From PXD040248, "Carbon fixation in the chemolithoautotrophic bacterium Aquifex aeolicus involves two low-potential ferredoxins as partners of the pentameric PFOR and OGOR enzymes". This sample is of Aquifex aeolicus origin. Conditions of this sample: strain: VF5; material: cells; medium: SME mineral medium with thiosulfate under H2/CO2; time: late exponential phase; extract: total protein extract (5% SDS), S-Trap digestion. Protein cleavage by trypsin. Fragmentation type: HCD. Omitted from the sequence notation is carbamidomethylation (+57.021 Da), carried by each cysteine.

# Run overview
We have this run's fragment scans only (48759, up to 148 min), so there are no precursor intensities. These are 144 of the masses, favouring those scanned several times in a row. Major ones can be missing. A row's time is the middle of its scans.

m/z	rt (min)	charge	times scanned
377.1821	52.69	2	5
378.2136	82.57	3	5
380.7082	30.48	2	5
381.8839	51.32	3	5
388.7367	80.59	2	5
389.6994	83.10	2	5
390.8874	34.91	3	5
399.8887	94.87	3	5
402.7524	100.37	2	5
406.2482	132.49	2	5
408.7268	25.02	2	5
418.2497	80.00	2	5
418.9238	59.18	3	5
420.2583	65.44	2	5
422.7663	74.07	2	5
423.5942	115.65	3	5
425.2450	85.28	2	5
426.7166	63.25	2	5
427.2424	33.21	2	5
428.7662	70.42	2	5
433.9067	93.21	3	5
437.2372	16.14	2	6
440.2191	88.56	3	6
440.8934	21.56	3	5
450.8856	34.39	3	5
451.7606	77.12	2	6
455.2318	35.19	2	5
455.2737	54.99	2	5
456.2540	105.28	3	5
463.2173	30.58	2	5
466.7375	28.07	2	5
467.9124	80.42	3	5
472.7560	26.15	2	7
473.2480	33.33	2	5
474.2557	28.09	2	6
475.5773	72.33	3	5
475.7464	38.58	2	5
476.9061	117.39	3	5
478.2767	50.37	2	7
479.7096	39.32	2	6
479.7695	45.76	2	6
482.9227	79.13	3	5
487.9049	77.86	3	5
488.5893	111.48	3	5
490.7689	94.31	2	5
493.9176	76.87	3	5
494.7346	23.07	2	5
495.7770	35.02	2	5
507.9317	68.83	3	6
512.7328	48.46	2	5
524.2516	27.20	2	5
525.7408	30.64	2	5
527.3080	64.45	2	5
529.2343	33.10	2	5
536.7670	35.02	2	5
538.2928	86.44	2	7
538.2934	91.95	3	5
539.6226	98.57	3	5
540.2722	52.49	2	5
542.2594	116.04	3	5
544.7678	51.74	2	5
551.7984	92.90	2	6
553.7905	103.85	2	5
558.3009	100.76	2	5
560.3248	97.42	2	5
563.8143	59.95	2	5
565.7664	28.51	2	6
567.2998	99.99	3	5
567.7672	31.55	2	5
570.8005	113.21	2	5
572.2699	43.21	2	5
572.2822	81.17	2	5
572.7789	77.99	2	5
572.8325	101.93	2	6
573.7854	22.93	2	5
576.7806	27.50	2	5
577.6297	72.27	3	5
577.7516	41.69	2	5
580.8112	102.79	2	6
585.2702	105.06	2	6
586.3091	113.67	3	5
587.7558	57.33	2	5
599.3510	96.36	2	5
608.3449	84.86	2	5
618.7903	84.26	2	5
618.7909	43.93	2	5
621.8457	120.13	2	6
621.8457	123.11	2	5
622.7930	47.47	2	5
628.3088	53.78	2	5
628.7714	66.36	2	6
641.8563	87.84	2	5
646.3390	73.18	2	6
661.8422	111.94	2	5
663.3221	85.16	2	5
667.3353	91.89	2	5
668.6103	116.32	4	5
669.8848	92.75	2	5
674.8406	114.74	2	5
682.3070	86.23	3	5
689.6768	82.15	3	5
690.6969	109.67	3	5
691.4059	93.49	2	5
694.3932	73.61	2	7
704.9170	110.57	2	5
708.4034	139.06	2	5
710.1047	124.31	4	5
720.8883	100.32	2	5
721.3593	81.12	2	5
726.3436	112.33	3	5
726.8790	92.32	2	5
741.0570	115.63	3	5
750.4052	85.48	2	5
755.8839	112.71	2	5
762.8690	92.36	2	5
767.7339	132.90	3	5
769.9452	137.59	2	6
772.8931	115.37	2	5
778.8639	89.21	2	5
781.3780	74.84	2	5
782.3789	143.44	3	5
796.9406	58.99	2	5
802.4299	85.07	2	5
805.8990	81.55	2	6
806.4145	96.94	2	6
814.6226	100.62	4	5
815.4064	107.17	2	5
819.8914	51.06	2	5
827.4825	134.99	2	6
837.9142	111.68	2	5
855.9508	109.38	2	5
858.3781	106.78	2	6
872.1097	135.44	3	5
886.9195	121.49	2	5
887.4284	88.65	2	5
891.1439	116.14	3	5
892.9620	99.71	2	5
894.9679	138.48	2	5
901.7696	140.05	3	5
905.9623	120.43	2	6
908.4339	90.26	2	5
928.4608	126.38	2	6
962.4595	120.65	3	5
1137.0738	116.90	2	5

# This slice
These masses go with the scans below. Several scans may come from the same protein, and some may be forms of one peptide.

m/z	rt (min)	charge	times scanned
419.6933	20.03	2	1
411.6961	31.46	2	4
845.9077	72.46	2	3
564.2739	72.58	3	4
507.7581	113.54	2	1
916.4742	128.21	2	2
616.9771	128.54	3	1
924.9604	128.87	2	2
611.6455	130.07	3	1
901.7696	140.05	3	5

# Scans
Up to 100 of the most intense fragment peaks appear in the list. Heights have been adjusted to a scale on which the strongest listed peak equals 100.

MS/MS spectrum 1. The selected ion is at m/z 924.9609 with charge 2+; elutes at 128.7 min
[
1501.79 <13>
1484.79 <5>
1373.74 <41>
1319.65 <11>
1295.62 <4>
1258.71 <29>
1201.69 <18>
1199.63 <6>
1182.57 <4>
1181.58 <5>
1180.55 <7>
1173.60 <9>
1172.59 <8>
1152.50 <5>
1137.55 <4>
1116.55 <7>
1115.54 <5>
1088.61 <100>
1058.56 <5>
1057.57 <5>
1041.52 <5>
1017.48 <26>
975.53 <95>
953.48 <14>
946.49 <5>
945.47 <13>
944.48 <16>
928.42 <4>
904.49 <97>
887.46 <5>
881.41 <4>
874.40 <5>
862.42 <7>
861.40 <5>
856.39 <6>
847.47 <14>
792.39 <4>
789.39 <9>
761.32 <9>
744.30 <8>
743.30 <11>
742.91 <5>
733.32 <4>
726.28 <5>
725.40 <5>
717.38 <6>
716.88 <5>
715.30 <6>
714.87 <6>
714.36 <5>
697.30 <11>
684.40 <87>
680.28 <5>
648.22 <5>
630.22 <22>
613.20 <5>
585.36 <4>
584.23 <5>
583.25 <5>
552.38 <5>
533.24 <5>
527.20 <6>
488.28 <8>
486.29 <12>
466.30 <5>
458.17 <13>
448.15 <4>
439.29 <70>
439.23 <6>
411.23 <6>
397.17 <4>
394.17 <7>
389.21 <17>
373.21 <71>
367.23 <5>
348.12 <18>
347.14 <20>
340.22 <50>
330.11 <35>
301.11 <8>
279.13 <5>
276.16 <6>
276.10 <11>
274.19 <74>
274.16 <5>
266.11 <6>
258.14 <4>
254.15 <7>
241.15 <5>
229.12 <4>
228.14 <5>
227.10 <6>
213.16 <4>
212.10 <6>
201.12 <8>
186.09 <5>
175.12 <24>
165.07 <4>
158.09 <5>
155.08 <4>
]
Putative peptide: EAM[Oxidation]QN[Deamidated]GILAGYPVVDVR
Estimated probability: 0.99
Could also be: n/a
Protein: Elongation factor G (fusA, O66428)
Labelled peaks:
y_1-NH3: 158.09
y_1: 175.12
y_2: 274.19
internal-M[Oxidation]Q: 276.10
internal-QN[Deamidated]G: 301.11
b_3-H2O: 330.11
internal-AM[Oxidation]Q: 347.14
b_3: 348.12
y_3: 389.21
internal-M[Oxidation]QN[Deamidated]G: 448.15
b_4-H2O: 458.17
y_4: 488.28
b_6-CH4SO: 584.23
b_6-H2O: 630.22
b_6: 648.22
y_6: 684.40
a_7: 733.32
b_7-H2O: 743.30
b_7-NH3: 744.30
b_7: 761.32
y_7: 847.47
b_8-H2O: 856.39
b_8: 874.40
y_8-NH3: 887.46
y_8: 904.49
b_9-NH3: 928.42
y_9: 975.53
y_10: 1088.61
y_11: 1201.69
y_12: 1258.71
y_13: 1373.74
y_14-NH3: 1484.79
y_14: 1501.79

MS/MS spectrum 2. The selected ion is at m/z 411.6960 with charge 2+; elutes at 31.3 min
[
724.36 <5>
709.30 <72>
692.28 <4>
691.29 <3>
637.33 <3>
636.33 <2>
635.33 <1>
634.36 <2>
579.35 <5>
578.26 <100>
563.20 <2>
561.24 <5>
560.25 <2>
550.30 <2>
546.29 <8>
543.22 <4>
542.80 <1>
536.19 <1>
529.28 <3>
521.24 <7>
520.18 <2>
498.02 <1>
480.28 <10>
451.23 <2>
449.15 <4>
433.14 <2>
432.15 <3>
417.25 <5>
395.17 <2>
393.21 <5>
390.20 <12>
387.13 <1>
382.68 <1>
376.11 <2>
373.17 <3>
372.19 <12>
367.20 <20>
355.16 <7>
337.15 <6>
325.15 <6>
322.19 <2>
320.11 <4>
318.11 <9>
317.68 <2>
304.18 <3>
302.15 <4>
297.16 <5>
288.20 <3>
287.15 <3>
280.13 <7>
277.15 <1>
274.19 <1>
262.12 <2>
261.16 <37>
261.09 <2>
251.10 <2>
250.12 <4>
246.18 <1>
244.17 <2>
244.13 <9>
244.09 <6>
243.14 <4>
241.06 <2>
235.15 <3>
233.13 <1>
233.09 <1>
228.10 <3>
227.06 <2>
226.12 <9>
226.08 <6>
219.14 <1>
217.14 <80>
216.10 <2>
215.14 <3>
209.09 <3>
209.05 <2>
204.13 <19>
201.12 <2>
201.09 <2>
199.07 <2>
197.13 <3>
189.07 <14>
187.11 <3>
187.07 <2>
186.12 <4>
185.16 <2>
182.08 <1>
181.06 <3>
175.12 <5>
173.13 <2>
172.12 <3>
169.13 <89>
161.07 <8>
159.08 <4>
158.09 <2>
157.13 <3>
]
Putative peptide: IMGMENK
Estimated probability: 0.99
Could also be: n/a
Protein: Elongation factor G (fusA, O66428)
Labelled peaks:
internal-MG-CO: 161.07
internal-MG: 189.07
internal-EN-CO: 216.10
a_2: 217.14
internal-EN-H2O: 226.08
internal-ME-CO: 233.09
y_2-H2O: 243.14
internal-EN: 244.09
y_2-NH3: 244.13
internal-ME: 261.09
y_2: 261.16
b_3: 302.15
internal-GME: 318.11
internal-MGM: 320.11
y_3-H2O: 372.19
y_3-NH3: 373.17
y_3: 390.20
internal-GMEN: 432.15
internal-MGME: 449.15
y_4: 521.24
y_5-H2O: 560.25
y_5-NH3: 561.24
y_5: 578.26
y_6-H2O: 691.29
y_6-NH3: 692.28
y_6: 709.30

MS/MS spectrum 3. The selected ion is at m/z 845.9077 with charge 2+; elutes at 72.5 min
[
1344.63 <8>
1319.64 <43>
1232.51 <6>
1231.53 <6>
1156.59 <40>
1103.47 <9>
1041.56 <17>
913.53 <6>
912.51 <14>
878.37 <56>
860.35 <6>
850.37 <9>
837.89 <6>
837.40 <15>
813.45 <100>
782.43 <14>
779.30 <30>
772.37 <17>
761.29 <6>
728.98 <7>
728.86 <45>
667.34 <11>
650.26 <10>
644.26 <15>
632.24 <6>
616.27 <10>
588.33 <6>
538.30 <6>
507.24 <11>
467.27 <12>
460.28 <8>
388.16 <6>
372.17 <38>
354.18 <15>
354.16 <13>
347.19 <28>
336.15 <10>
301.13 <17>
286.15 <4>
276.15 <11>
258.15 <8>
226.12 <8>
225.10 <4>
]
Putative peptide: FSHYDEVPQQIAEK
Estimated probability: 0.99
Could also be: n/a
Protein: Elongation factor G (fusA, O66428)
Labelled peaks:
internal-SH: 225.10
internal-PQ: 226.12
y_2-H2O: 258.15
y_2: 276.15
internal-HY: 301.13
y_3: 347.19
b_3-H2O: 354.16
internal-PQQ: 354.18
b_3: 372.17
internal-SHY: 388.16
y_4: 460.28
internal-PQQIA: 538.30
y_5: 588.33
b_10++: 616.27
b_5-H2O: 632.24
b_5: 650.26
internal-PQQIAE: 667.34
y_12++: 728.86
b_6-H2O: 761.29
y_13++: 772.37
b_6: 779.30
y_7: 813.45
precursor-NH3++: 837.40
a_7: 850.37
b_7-H2O: 860.35
b_7: 878.37
y_8: 912.51
y_9: 1041.56
b_9: 1103.47
y_10: 1156.59
b_10: 1231.53
y_11: 1319.64
b_11: 1344.63

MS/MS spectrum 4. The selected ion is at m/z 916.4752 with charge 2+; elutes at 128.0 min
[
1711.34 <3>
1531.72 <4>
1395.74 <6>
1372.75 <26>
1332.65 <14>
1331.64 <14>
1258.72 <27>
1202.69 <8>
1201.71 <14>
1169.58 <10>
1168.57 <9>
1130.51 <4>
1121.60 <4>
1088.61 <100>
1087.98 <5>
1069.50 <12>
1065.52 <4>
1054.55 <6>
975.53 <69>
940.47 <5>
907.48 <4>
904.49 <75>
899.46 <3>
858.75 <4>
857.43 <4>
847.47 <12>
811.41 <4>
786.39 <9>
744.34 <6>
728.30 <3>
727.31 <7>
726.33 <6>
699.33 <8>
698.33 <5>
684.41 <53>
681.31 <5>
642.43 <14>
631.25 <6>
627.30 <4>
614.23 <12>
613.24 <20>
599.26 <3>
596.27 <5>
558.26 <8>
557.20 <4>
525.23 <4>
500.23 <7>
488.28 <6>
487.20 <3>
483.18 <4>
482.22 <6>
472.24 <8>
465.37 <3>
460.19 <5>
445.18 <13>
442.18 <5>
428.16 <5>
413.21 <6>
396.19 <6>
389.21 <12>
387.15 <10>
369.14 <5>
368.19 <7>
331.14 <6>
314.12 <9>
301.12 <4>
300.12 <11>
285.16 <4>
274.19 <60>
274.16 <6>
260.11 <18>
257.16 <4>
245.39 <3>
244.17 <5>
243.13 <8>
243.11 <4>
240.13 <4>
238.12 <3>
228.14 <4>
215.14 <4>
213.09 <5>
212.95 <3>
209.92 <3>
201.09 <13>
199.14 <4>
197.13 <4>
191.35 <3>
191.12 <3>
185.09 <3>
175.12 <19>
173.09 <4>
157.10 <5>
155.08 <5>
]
Compared with scan 1, the neutral mass is about 16.97 Da lighter. Shared peaks include scan 1's y_4, y_6, y_7, y_8, y_9, y_10, y_11 and y_12. Moved by the same mass: scan 1's b_6 to 631.25, b_7 to 744.34, b_8 to 857.43.
Putative peptide: EAMQNGILAGYPVVDVR
Estimated probability: 0.99
Could also be: n/a
Protein: Elongation factor G (fusA, O66428)
Labelled peaks:
a_2: 173.09
y_1: 175.12
internal-PV: 197.13
internal-VV: 199.14
b_2: 201.09
internal-QN: 243.11
y_2-NH3: 257.16
internal-MQ: 260.11
y_2: 274.19
internal-NGI: 285.16
b_3-H2O: 314.12
internal-AMQ: 331.14
y_3: 389.21
b_4-H2O: 442.18
b_4: 460.19
y_4: 488.28
b_5-NH3: 557.20
b_6-H2O: 613.24
b_6-NH3: 614.23
b_6: 631.25
y_6: 684.41
b_7-H2O: 726.33
b_7-NH3: 727.31
b_7: 744.34
y_7: 847.47
b_8: 857.43
y_8: 904.49
precursor-H2O++: 907.48
y_9: 975.53
y_10: 1088.61
y_11: 1201.71
y_12: 1258.72
y_13: 1372.75

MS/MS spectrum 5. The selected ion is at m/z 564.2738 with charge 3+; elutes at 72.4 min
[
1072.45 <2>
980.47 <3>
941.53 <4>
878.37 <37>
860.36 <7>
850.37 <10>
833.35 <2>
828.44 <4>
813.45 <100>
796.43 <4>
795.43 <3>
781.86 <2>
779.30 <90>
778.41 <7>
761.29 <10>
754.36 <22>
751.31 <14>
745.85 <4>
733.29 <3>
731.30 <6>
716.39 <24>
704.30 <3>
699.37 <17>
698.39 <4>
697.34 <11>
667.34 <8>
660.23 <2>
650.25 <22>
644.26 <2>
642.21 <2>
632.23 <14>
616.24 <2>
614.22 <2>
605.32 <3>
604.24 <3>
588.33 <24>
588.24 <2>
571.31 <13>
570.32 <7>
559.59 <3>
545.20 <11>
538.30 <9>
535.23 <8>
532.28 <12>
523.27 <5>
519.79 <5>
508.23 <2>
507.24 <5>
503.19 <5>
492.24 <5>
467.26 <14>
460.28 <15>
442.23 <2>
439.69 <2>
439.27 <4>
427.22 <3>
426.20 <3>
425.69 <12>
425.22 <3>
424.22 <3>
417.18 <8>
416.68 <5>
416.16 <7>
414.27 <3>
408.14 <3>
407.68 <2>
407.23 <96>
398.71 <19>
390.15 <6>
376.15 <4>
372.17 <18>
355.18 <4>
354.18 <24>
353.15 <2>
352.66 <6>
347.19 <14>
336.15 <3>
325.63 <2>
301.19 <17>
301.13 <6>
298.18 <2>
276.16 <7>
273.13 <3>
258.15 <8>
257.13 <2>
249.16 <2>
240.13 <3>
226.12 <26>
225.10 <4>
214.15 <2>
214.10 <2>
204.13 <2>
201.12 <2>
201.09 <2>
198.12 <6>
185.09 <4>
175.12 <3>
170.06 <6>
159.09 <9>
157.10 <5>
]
Same neutral mass as scan 3, in a different charge state and at about the same time. Recurring here: that scan's b_5, b_6, b_7, y_2, y_3, y_4, y_5 and y_7.
Putative peptide: FSHYDEVPQQIAEK
Estimated probability: 0.99
Could also be: n/a
Protein: Elongation factor G (fusA, O66428)
Labelled peaks:
internal-PQ-CO: 198.12
internal-AE: 201.09
internal-SH: 225.10
internal-PQ: 226.12
internal-QQ: 257.13
y_2-H2O: 258.15
internal-HY-CO: 273.13
y_2: 276.16
internal-HY: 301.13
b_5++: 325.63
y_3: 347.19
b_3: 372.17
b_6++: 390.15
y_7-NH3++: 398.71
y_7++: 407.23
internal-YDE: 408.14
internal-HYD: 416.16
b_7++: 439.69
internal-QIAE: 442.23
y_4: 460.28
internal-PQQI: 467.26
internal-SHYD: 503.19
a_4: 507.24
b_4: 535.23
internal-PQQIA: 538.30
internal-HYDE: 545.20
y_5-H2O: 570.32
y_5-NH3: 571.31
y_5: 588.33
b_5: 650.25
internal-PQQIAE: 667.34
y_6-H2O: 698.39
y_6-NH3: 699.37
y_6: 716.39
a_6: 751.31
b_6-H2O: 761.29
b_6: 779.30
y_7-H2O: 795.43
y_7-NH3: 796.43
y_7: 813.45
a_7: 850.37
b_7-H2O: 860.36
b_7: 878.37

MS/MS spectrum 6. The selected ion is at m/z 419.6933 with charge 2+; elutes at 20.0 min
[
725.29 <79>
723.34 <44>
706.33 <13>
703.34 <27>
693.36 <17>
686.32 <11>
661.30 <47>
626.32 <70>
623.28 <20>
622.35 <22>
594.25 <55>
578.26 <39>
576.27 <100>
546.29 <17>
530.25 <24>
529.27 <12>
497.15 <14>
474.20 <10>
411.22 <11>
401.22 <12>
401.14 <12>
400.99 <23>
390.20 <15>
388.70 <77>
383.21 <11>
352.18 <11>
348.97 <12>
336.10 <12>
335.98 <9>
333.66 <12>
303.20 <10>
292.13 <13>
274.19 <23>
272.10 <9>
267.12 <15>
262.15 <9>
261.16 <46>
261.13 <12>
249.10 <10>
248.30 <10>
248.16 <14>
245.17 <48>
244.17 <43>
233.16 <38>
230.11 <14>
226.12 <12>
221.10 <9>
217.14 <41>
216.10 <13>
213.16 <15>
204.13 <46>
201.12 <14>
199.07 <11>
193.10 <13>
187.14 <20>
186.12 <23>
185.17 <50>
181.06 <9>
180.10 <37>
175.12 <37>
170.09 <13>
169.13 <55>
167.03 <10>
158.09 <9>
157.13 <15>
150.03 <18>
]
Relative to scan 2, the neutral mass is about 15.99 Da heavier. Shared peaks include that scan's y_2, y_3 and y_5. Shifted by that mass: that scan's y_6 to 725.29.
Putative peptide: IM[Oxidation]GMENK
Estimated probability: 0.65
Could also be: IMGM[Oxidation]ENK, 0.25
Localization is not certain.
Protein: Elongation factor G (fusA, O66428)
Labelled peaks (top candidate):
b_2: 261.13
y_2: 261.16
y_3: 390.20
y_5: 578.26
y_6-CH4SO: 661.30
y_6: 725.29

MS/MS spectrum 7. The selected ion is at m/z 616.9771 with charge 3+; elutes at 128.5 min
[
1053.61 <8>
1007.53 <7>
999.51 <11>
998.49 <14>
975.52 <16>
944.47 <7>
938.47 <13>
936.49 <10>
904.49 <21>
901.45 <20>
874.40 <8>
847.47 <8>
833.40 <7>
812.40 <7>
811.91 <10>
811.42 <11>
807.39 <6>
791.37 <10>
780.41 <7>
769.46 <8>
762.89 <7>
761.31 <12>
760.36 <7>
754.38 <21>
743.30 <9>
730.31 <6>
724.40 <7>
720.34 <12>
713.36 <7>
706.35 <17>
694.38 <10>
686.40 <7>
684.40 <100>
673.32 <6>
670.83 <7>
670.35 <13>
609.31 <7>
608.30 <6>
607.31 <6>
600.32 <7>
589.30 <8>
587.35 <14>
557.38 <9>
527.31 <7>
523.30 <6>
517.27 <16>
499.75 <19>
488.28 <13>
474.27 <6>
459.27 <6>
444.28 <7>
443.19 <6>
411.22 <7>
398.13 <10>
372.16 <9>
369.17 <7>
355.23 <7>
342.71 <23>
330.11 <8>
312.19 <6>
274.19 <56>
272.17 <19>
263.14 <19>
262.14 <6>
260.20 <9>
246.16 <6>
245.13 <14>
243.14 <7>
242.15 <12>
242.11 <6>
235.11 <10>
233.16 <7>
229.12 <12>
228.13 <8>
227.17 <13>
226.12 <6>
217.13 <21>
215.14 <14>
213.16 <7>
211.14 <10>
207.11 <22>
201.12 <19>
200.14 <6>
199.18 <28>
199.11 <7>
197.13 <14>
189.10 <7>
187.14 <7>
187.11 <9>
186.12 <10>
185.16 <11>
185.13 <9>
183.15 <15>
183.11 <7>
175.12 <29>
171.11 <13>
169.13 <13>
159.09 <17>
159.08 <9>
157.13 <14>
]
Same neutral mass as scan 1, at another charge and at about the same time. Recurring here: scan 1's b_8, y_1, y_2, y_4, y_6, y_7, y_8 and y_9.
Putative peptide: EAM[Oxidation]QN[Deamidated]GILAGYPVVDVR
Estimated probability: 0.85
Could also be: n/a
Protein: Elongation factor G (fusA, O66428)
Labelled peaks:
y_1: 175.12
internal-LAG: 242.15
y_2: 274.19
b_3-H2O: 330.11
y_6++: 342.71
internal-GILA: 355.23
internal-PVVD: 411.22
y_4: 488.28
y_5: 587.35
y_6: 684.40
b_7-H2O: 743.30
b_7: 761.31
y_7: 847.47
b_8: 874.40
y_8: 904.49
y_9: 975.52

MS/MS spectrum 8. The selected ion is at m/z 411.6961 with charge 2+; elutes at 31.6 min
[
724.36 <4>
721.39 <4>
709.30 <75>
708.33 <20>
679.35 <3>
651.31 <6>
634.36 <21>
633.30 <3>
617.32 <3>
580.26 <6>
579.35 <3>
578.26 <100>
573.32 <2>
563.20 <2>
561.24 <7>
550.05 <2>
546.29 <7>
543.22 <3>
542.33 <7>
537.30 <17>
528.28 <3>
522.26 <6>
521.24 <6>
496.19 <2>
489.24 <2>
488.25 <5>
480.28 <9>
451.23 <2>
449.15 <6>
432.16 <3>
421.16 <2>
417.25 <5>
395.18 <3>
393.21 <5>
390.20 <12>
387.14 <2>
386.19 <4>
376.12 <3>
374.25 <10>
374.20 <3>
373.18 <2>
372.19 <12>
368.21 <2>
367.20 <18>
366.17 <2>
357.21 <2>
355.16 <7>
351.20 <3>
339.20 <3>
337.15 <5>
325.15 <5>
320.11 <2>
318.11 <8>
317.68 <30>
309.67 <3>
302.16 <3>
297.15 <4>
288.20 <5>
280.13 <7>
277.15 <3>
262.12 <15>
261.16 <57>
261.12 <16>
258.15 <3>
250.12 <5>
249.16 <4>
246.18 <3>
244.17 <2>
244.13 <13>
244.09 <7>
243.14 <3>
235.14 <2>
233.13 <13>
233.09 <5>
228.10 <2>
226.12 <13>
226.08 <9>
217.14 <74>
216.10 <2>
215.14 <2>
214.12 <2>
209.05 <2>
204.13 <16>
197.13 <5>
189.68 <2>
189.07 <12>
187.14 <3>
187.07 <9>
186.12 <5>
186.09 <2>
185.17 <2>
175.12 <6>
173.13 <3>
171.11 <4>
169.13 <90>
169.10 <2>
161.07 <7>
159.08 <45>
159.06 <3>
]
The same precursor as scan 2 and at about the same time. The peaks in common include that scan's b_3, y_2, y_3, y_4, y_5 and y_6.
Putative peptide: IMGMENK
Estimated probability: 0.99
Could also be: n/a
Protein: Elongation factor G (fusA, O66428)
Labelled peaks:
a_2: 217.14
y_2-H2O: 243.14
y_2-NH3: 244.13
y_4++: 261.12
y_2: 261.16
b_3: 302.16
internal-GME: 318.11
internal-MGM: 320.11
y_3-H2O: 372.19
y_3-NH3: 373.18
y_3: 390.20
internal-GMEN: 432.16
internal-MGME: 449.15
y_4: 521.24
y_5-NH3: 561.24
y_5: 578.26
y_6: 709.30

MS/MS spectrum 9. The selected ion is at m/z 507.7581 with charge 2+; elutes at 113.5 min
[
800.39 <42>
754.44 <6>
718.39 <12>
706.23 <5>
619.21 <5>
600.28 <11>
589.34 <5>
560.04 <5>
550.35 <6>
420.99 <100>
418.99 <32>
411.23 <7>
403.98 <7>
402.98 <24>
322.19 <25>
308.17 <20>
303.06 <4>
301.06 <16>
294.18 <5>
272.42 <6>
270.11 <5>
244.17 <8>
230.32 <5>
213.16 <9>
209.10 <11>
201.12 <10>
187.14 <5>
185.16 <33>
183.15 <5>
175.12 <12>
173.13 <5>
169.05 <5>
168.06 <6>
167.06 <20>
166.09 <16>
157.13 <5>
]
Putative peptide: AHVPLAEMF
Estimated probability: 0.85
Could also be: n/a
Protein: Elongation factor G (fusA, O66428)
Labelled peaks:
y_1: 166.09
b_2: 209.10
b_3: 308.17
b_6: 589.34
b_7: 718.39

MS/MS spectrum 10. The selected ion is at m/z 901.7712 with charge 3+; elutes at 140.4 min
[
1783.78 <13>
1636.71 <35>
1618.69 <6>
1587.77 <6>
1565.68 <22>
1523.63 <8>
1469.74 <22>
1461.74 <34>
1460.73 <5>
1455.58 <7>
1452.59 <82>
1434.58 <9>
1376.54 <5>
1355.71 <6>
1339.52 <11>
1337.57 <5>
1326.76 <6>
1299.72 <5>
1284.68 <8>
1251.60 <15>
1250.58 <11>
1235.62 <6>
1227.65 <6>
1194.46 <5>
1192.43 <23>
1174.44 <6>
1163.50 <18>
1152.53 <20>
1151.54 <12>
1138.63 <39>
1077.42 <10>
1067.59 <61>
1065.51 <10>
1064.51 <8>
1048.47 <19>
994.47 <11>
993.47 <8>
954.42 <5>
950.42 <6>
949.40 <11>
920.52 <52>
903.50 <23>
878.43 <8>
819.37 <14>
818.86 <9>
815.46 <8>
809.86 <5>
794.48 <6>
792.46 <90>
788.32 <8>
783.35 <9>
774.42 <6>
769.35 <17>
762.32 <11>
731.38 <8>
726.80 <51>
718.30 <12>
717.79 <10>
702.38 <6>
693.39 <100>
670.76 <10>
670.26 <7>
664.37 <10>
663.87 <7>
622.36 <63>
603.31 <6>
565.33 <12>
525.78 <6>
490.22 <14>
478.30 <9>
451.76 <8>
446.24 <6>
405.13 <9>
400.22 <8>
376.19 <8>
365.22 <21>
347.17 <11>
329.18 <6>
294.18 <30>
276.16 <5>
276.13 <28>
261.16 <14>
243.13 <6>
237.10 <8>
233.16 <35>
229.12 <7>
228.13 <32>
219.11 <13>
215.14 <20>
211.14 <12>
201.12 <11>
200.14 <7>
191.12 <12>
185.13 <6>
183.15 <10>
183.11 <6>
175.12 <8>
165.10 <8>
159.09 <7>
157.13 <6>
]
Putative peptide: LFDGSYHEVDSSDIAFQVAGSLAFK
Estimated probability: 0.99
Could also be: n/a
Protein: Elongation factor G (fusA, O66428)
Labelled peaks:
internal-IA-CO: 157.13
y_3++: 183.11
internal-IA: 185.13
internal-AF-CO: 191.12
internal-QV-CO: 200.14
internal-SL: 201.12
internal-AF: 219.11
internal-QV: 228.13
internal-EV: 229.12
a_2: 233.16
b_2: 261.16
internal-FQ: 276.13
y_2: 294.18
internal-AGSL: 329.18
internal-AFQ: 347.17
y_3: 365.22
b_3: 376.19
internal-DSSD: 405.13
internal-AFQV: 446.24
y_9-H2O++: 451.76
y_4: 478.30
y_10-NH3++: 525.78
y_5: 565.33
y_6: 622.36
y_7: 693.39
b_13-H2O++: 717.79
b_13-H2O++ isotope: 718.30
b_13++: 726.80
b_14++: 783.35
y_8: 792.46
b_15-H2O++: 809.86
b_15++: 818.86
y_9-NH3: 903.50
y_9: 920.52
b_8: 949.40
b_9: 1048.47
y_10: 1067.59
y_11: 1138.63
b_10: 1163.50
b_12: 1337.57
b_13-H2O: 1434.58
b_13: 1452.59
b_14: 1565.68
b_15-H2O: 1618.69
b_15: 1636.71
b_16: 1783.78

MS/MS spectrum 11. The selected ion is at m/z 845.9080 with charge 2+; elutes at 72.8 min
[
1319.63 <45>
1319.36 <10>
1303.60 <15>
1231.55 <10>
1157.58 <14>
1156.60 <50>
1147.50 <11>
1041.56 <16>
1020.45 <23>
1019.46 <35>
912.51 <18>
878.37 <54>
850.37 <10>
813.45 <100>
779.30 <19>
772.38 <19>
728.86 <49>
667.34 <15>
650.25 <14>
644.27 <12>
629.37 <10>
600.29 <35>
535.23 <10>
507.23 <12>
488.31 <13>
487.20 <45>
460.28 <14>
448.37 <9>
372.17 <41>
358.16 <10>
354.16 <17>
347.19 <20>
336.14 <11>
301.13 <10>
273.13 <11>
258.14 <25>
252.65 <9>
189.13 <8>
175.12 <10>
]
Same precursor as scan 3 and at about the same time. Recurring here: that scan's y_4, y_7, y_8, y_9, y_10, y_11, y_12++ and y_13++.
Putative peptide: FSHYDEVPQQIAEK
Estimated probability: 0.99
Could also be: n/a
Protein: Elongation factor G (fusA, O66428)
Labelled peaks:
y_2-H2O: 258.14
internal-HY-CO: 273.13
internal-HY: 301.13
y_3: 347.19
b_3-H2O: 354.16
b_3: 372.17
y_4: 460.28
a_4: 507.23
b_4: 535.23
b_5: 650.25
internal-PQQIAE: 667.34
y_12++: 728.86
y_13++: 772.38
b_6: 779.30
y_7: 813.45
b_7: 878.37
y_8: 912.51
y_9: 1041.56
y_10: 1156.60
b_10: 1231.55
y_11: 1319.63

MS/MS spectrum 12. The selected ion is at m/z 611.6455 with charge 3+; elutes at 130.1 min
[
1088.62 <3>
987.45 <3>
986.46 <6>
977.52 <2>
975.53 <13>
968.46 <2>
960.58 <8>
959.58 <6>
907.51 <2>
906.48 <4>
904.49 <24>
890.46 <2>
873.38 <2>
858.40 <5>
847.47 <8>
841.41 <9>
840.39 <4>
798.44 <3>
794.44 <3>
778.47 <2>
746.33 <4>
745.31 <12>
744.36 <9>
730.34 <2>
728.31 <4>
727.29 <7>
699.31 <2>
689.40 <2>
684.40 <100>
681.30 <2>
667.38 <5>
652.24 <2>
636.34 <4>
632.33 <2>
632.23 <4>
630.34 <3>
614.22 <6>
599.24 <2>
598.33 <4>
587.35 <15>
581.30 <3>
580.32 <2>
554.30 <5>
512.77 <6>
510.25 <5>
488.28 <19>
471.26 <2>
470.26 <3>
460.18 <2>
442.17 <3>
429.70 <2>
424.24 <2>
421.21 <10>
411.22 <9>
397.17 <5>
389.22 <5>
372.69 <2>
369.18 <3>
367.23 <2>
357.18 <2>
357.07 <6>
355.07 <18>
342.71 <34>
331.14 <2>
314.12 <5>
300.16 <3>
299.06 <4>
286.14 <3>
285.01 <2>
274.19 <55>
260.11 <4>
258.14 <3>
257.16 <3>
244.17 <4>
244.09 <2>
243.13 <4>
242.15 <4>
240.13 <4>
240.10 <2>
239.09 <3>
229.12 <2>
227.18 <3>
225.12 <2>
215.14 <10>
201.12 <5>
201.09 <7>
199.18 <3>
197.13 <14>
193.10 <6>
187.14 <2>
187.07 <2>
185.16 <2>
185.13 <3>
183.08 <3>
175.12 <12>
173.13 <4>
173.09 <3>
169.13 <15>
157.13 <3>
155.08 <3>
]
Against scan 4, the neutral mass is about 0.98 Da heavier. Recurring here: that scan's y_2, y_3, y_4, y_6, y_7, y_8, y_9 and y_10. Moved by the same mass: scan 4's b_6 to 632.23, b_7 to 745.31, b_8 to 858.40.
Putative peptide: EAMQN[Deamidated]GILAGYPVVDVR
Estimated probability: 0.95
Could also be: n/a
Protein: Elongation factor G (fusA, O66428)
Labelled peaks:
internal-LA-CO: 157.13
internal-PV-CO: 169.13
a_2: 173.09
y_1: 175.12
b_2-H2O: 183.08
internal-LA: 185.13
internal-PV: 197.13
internal-IL-CO: 199.18
b_2: 201.09
internal-IL: 227.18
internal-LAG: 242.15
internal-QN[Deamidated]: 244.09
y_2-NH3: 257.16
internal-MQ: 260.11
y_2: 274.19
internal-N[Deamidated]GI: 286.14
b_3-H2O: 314.12
internal-AMQ: 331.14
y_6++: 342.71
y_3: 389.22
internal-PVVD: 411.22
y_7++: 424.24
b_4-H2O: 442.17
b_4: 460.18
y_4-NH3: 471.26
y_4: 488.28
y_5: 587.35
b_6-H2O: 614.22
b_6: 632.23
y_6-NH3: 667.38
y_6: 684.40
b_7: 745.31
b_8-H2O: 840.39
y_7: 847.47
b_8: 858.40
y_8: 904.49
b_10-H2O: 968.46
y_9: 975.53
b_10: 986.46
y_10: 1088.62

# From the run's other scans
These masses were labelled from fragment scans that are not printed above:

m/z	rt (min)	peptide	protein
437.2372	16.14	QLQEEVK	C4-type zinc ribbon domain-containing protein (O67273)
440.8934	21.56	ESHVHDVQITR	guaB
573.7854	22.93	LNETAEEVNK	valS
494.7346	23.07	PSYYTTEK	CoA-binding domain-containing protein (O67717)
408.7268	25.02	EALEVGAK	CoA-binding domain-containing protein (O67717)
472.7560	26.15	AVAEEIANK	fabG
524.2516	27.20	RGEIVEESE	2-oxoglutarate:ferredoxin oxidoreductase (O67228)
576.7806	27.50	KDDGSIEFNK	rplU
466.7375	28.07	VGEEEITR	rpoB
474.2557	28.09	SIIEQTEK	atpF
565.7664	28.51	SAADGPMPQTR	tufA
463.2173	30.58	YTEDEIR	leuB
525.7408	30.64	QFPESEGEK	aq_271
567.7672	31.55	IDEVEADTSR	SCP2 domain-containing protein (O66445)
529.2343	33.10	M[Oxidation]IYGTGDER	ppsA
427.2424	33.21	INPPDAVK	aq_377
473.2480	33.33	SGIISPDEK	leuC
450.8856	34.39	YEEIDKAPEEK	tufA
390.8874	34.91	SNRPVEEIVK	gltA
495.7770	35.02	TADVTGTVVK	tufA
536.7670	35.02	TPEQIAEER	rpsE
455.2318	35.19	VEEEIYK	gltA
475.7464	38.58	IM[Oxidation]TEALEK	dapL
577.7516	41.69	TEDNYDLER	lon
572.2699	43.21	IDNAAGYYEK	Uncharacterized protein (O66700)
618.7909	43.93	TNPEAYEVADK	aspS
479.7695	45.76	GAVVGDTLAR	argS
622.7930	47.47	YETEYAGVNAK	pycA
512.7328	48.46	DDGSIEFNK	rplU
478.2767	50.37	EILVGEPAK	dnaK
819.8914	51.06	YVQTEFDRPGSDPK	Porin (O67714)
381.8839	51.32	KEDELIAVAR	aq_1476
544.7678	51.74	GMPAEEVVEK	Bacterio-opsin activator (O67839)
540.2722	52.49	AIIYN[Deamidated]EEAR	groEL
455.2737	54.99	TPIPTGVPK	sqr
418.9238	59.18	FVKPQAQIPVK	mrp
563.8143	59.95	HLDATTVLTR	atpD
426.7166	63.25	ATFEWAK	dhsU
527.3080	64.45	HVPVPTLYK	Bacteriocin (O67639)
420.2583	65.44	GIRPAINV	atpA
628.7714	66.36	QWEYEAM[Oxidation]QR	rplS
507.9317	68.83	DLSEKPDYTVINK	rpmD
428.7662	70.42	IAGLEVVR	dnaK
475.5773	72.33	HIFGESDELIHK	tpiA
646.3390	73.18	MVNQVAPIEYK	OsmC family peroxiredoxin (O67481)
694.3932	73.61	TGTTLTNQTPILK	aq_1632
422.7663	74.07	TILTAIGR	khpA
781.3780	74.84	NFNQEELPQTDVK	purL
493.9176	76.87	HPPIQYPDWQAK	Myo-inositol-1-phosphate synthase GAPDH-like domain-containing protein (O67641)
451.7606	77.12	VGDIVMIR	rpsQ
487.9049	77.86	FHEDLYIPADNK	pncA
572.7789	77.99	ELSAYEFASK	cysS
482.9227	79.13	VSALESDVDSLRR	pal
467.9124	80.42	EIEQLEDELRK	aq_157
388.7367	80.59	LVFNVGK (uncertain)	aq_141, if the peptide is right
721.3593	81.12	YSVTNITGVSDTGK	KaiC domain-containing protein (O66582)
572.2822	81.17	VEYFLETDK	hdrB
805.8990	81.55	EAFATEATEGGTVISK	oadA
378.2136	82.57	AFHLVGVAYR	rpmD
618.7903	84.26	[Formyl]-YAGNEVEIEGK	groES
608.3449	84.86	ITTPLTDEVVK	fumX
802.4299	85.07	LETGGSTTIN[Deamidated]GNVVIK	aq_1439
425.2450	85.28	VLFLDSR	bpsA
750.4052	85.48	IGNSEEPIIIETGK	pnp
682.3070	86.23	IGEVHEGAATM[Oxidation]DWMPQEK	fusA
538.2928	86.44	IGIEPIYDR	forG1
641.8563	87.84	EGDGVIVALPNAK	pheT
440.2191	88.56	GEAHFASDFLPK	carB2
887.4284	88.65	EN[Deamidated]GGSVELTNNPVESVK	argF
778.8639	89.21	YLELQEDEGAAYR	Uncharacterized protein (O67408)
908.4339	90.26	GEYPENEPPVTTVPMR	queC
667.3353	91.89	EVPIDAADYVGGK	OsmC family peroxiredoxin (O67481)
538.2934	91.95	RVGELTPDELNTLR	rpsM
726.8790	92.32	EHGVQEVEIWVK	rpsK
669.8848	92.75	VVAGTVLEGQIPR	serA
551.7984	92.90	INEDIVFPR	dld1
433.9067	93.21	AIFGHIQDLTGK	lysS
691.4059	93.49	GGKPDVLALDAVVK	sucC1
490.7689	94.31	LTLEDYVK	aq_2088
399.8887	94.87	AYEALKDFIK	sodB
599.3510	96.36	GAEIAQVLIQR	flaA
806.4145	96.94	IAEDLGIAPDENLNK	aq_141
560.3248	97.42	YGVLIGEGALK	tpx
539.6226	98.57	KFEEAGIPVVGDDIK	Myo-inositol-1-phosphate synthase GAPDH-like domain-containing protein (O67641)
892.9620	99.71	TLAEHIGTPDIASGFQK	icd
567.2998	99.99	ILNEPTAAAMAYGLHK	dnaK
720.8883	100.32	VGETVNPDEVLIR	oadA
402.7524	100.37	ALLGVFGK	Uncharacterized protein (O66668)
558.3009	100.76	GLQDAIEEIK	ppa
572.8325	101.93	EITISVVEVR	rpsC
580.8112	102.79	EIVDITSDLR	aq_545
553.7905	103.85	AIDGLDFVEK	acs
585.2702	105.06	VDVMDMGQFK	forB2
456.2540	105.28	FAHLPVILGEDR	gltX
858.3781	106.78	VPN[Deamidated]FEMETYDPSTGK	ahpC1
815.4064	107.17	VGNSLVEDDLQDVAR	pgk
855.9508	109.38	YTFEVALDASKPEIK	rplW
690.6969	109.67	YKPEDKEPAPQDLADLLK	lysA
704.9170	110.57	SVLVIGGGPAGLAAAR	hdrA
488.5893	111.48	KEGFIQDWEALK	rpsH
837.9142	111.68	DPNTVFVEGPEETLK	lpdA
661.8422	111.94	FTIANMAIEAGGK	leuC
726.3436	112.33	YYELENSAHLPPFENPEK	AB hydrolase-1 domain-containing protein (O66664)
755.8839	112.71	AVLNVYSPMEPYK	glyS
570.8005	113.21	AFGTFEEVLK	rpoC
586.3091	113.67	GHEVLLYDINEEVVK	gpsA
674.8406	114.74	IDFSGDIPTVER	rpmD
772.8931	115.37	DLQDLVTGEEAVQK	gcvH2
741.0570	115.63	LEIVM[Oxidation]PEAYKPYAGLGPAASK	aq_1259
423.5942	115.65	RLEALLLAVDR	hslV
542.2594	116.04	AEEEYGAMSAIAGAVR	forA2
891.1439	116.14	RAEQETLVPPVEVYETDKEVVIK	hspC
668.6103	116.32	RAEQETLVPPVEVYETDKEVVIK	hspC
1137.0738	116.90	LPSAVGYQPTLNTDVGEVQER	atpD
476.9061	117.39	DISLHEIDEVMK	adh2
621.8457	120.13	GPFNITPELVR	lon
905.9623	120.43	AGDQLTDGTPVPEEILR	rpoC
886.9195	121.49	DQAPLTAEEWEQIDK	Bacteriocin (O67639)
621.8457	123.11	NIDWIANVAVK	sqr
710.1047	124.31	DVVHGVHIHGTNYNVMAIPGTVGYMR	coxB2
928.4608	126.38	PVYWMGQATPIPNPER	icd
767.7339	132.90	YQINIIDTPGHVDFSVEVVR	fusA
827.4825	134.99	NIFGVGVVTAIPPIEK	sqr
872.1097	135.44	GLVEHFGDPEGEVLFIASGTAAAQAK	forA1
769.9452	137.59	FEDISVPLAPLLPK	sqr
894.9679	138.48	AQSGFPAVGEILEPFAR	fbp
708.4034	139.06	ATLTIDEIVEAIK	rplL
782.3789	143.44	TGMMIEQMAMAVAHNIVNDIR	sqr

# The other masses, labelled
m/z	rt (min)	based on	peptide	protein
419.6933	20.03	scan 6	IM[Oxidation]GMENK (site uncertain)	fusA
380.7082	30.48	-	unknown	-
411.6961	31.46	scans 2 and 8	IMGMENK	fusA
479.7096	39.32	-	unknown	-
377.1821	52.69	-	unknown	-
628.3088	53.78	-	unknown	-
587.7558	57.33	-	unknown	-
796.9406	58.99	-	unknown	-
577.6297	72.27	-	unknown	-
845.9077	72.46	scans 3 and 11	FSHYDEVPQQIAEK	fusA
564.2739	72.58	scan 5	FSHYDEVPQQIAEK	fusA
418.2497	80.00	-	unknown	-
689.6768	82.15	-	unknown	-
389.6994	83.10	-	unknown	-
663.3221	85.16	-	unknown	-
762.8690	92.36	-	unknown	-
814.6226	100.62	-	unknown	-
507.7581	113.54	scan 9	AHVPLAEMF	fusA
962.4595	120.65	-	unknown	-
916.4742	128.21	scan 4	EAMQNGILAGYPVVDVR	fusA
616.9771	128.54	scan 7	EAM[Oxidation]QN[Deamidated]GILAGYPVVDVR	fusA
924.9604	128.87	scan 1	EAM[Oxidation]QN[Deamidated]GILAGYPVVDVR	fusA
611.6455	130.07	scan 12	EAMQN[Deamidated]GILAGYPVVDVR	fusA
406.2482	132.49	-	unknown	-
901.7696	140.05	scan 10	LFDGSYHEVDSSDIAFQVAGSLAFK	fusA

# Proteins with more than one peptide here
- Scans 1, 2, 3, 4, 5, 6, 7, 8, 9, 10, 11 and 12: 5 peptides of Elongation factor G (fusA, O66428). These scans cover residues 550-566, 569-593, 633-639, 647-655 and 675-688 of its 699 residues.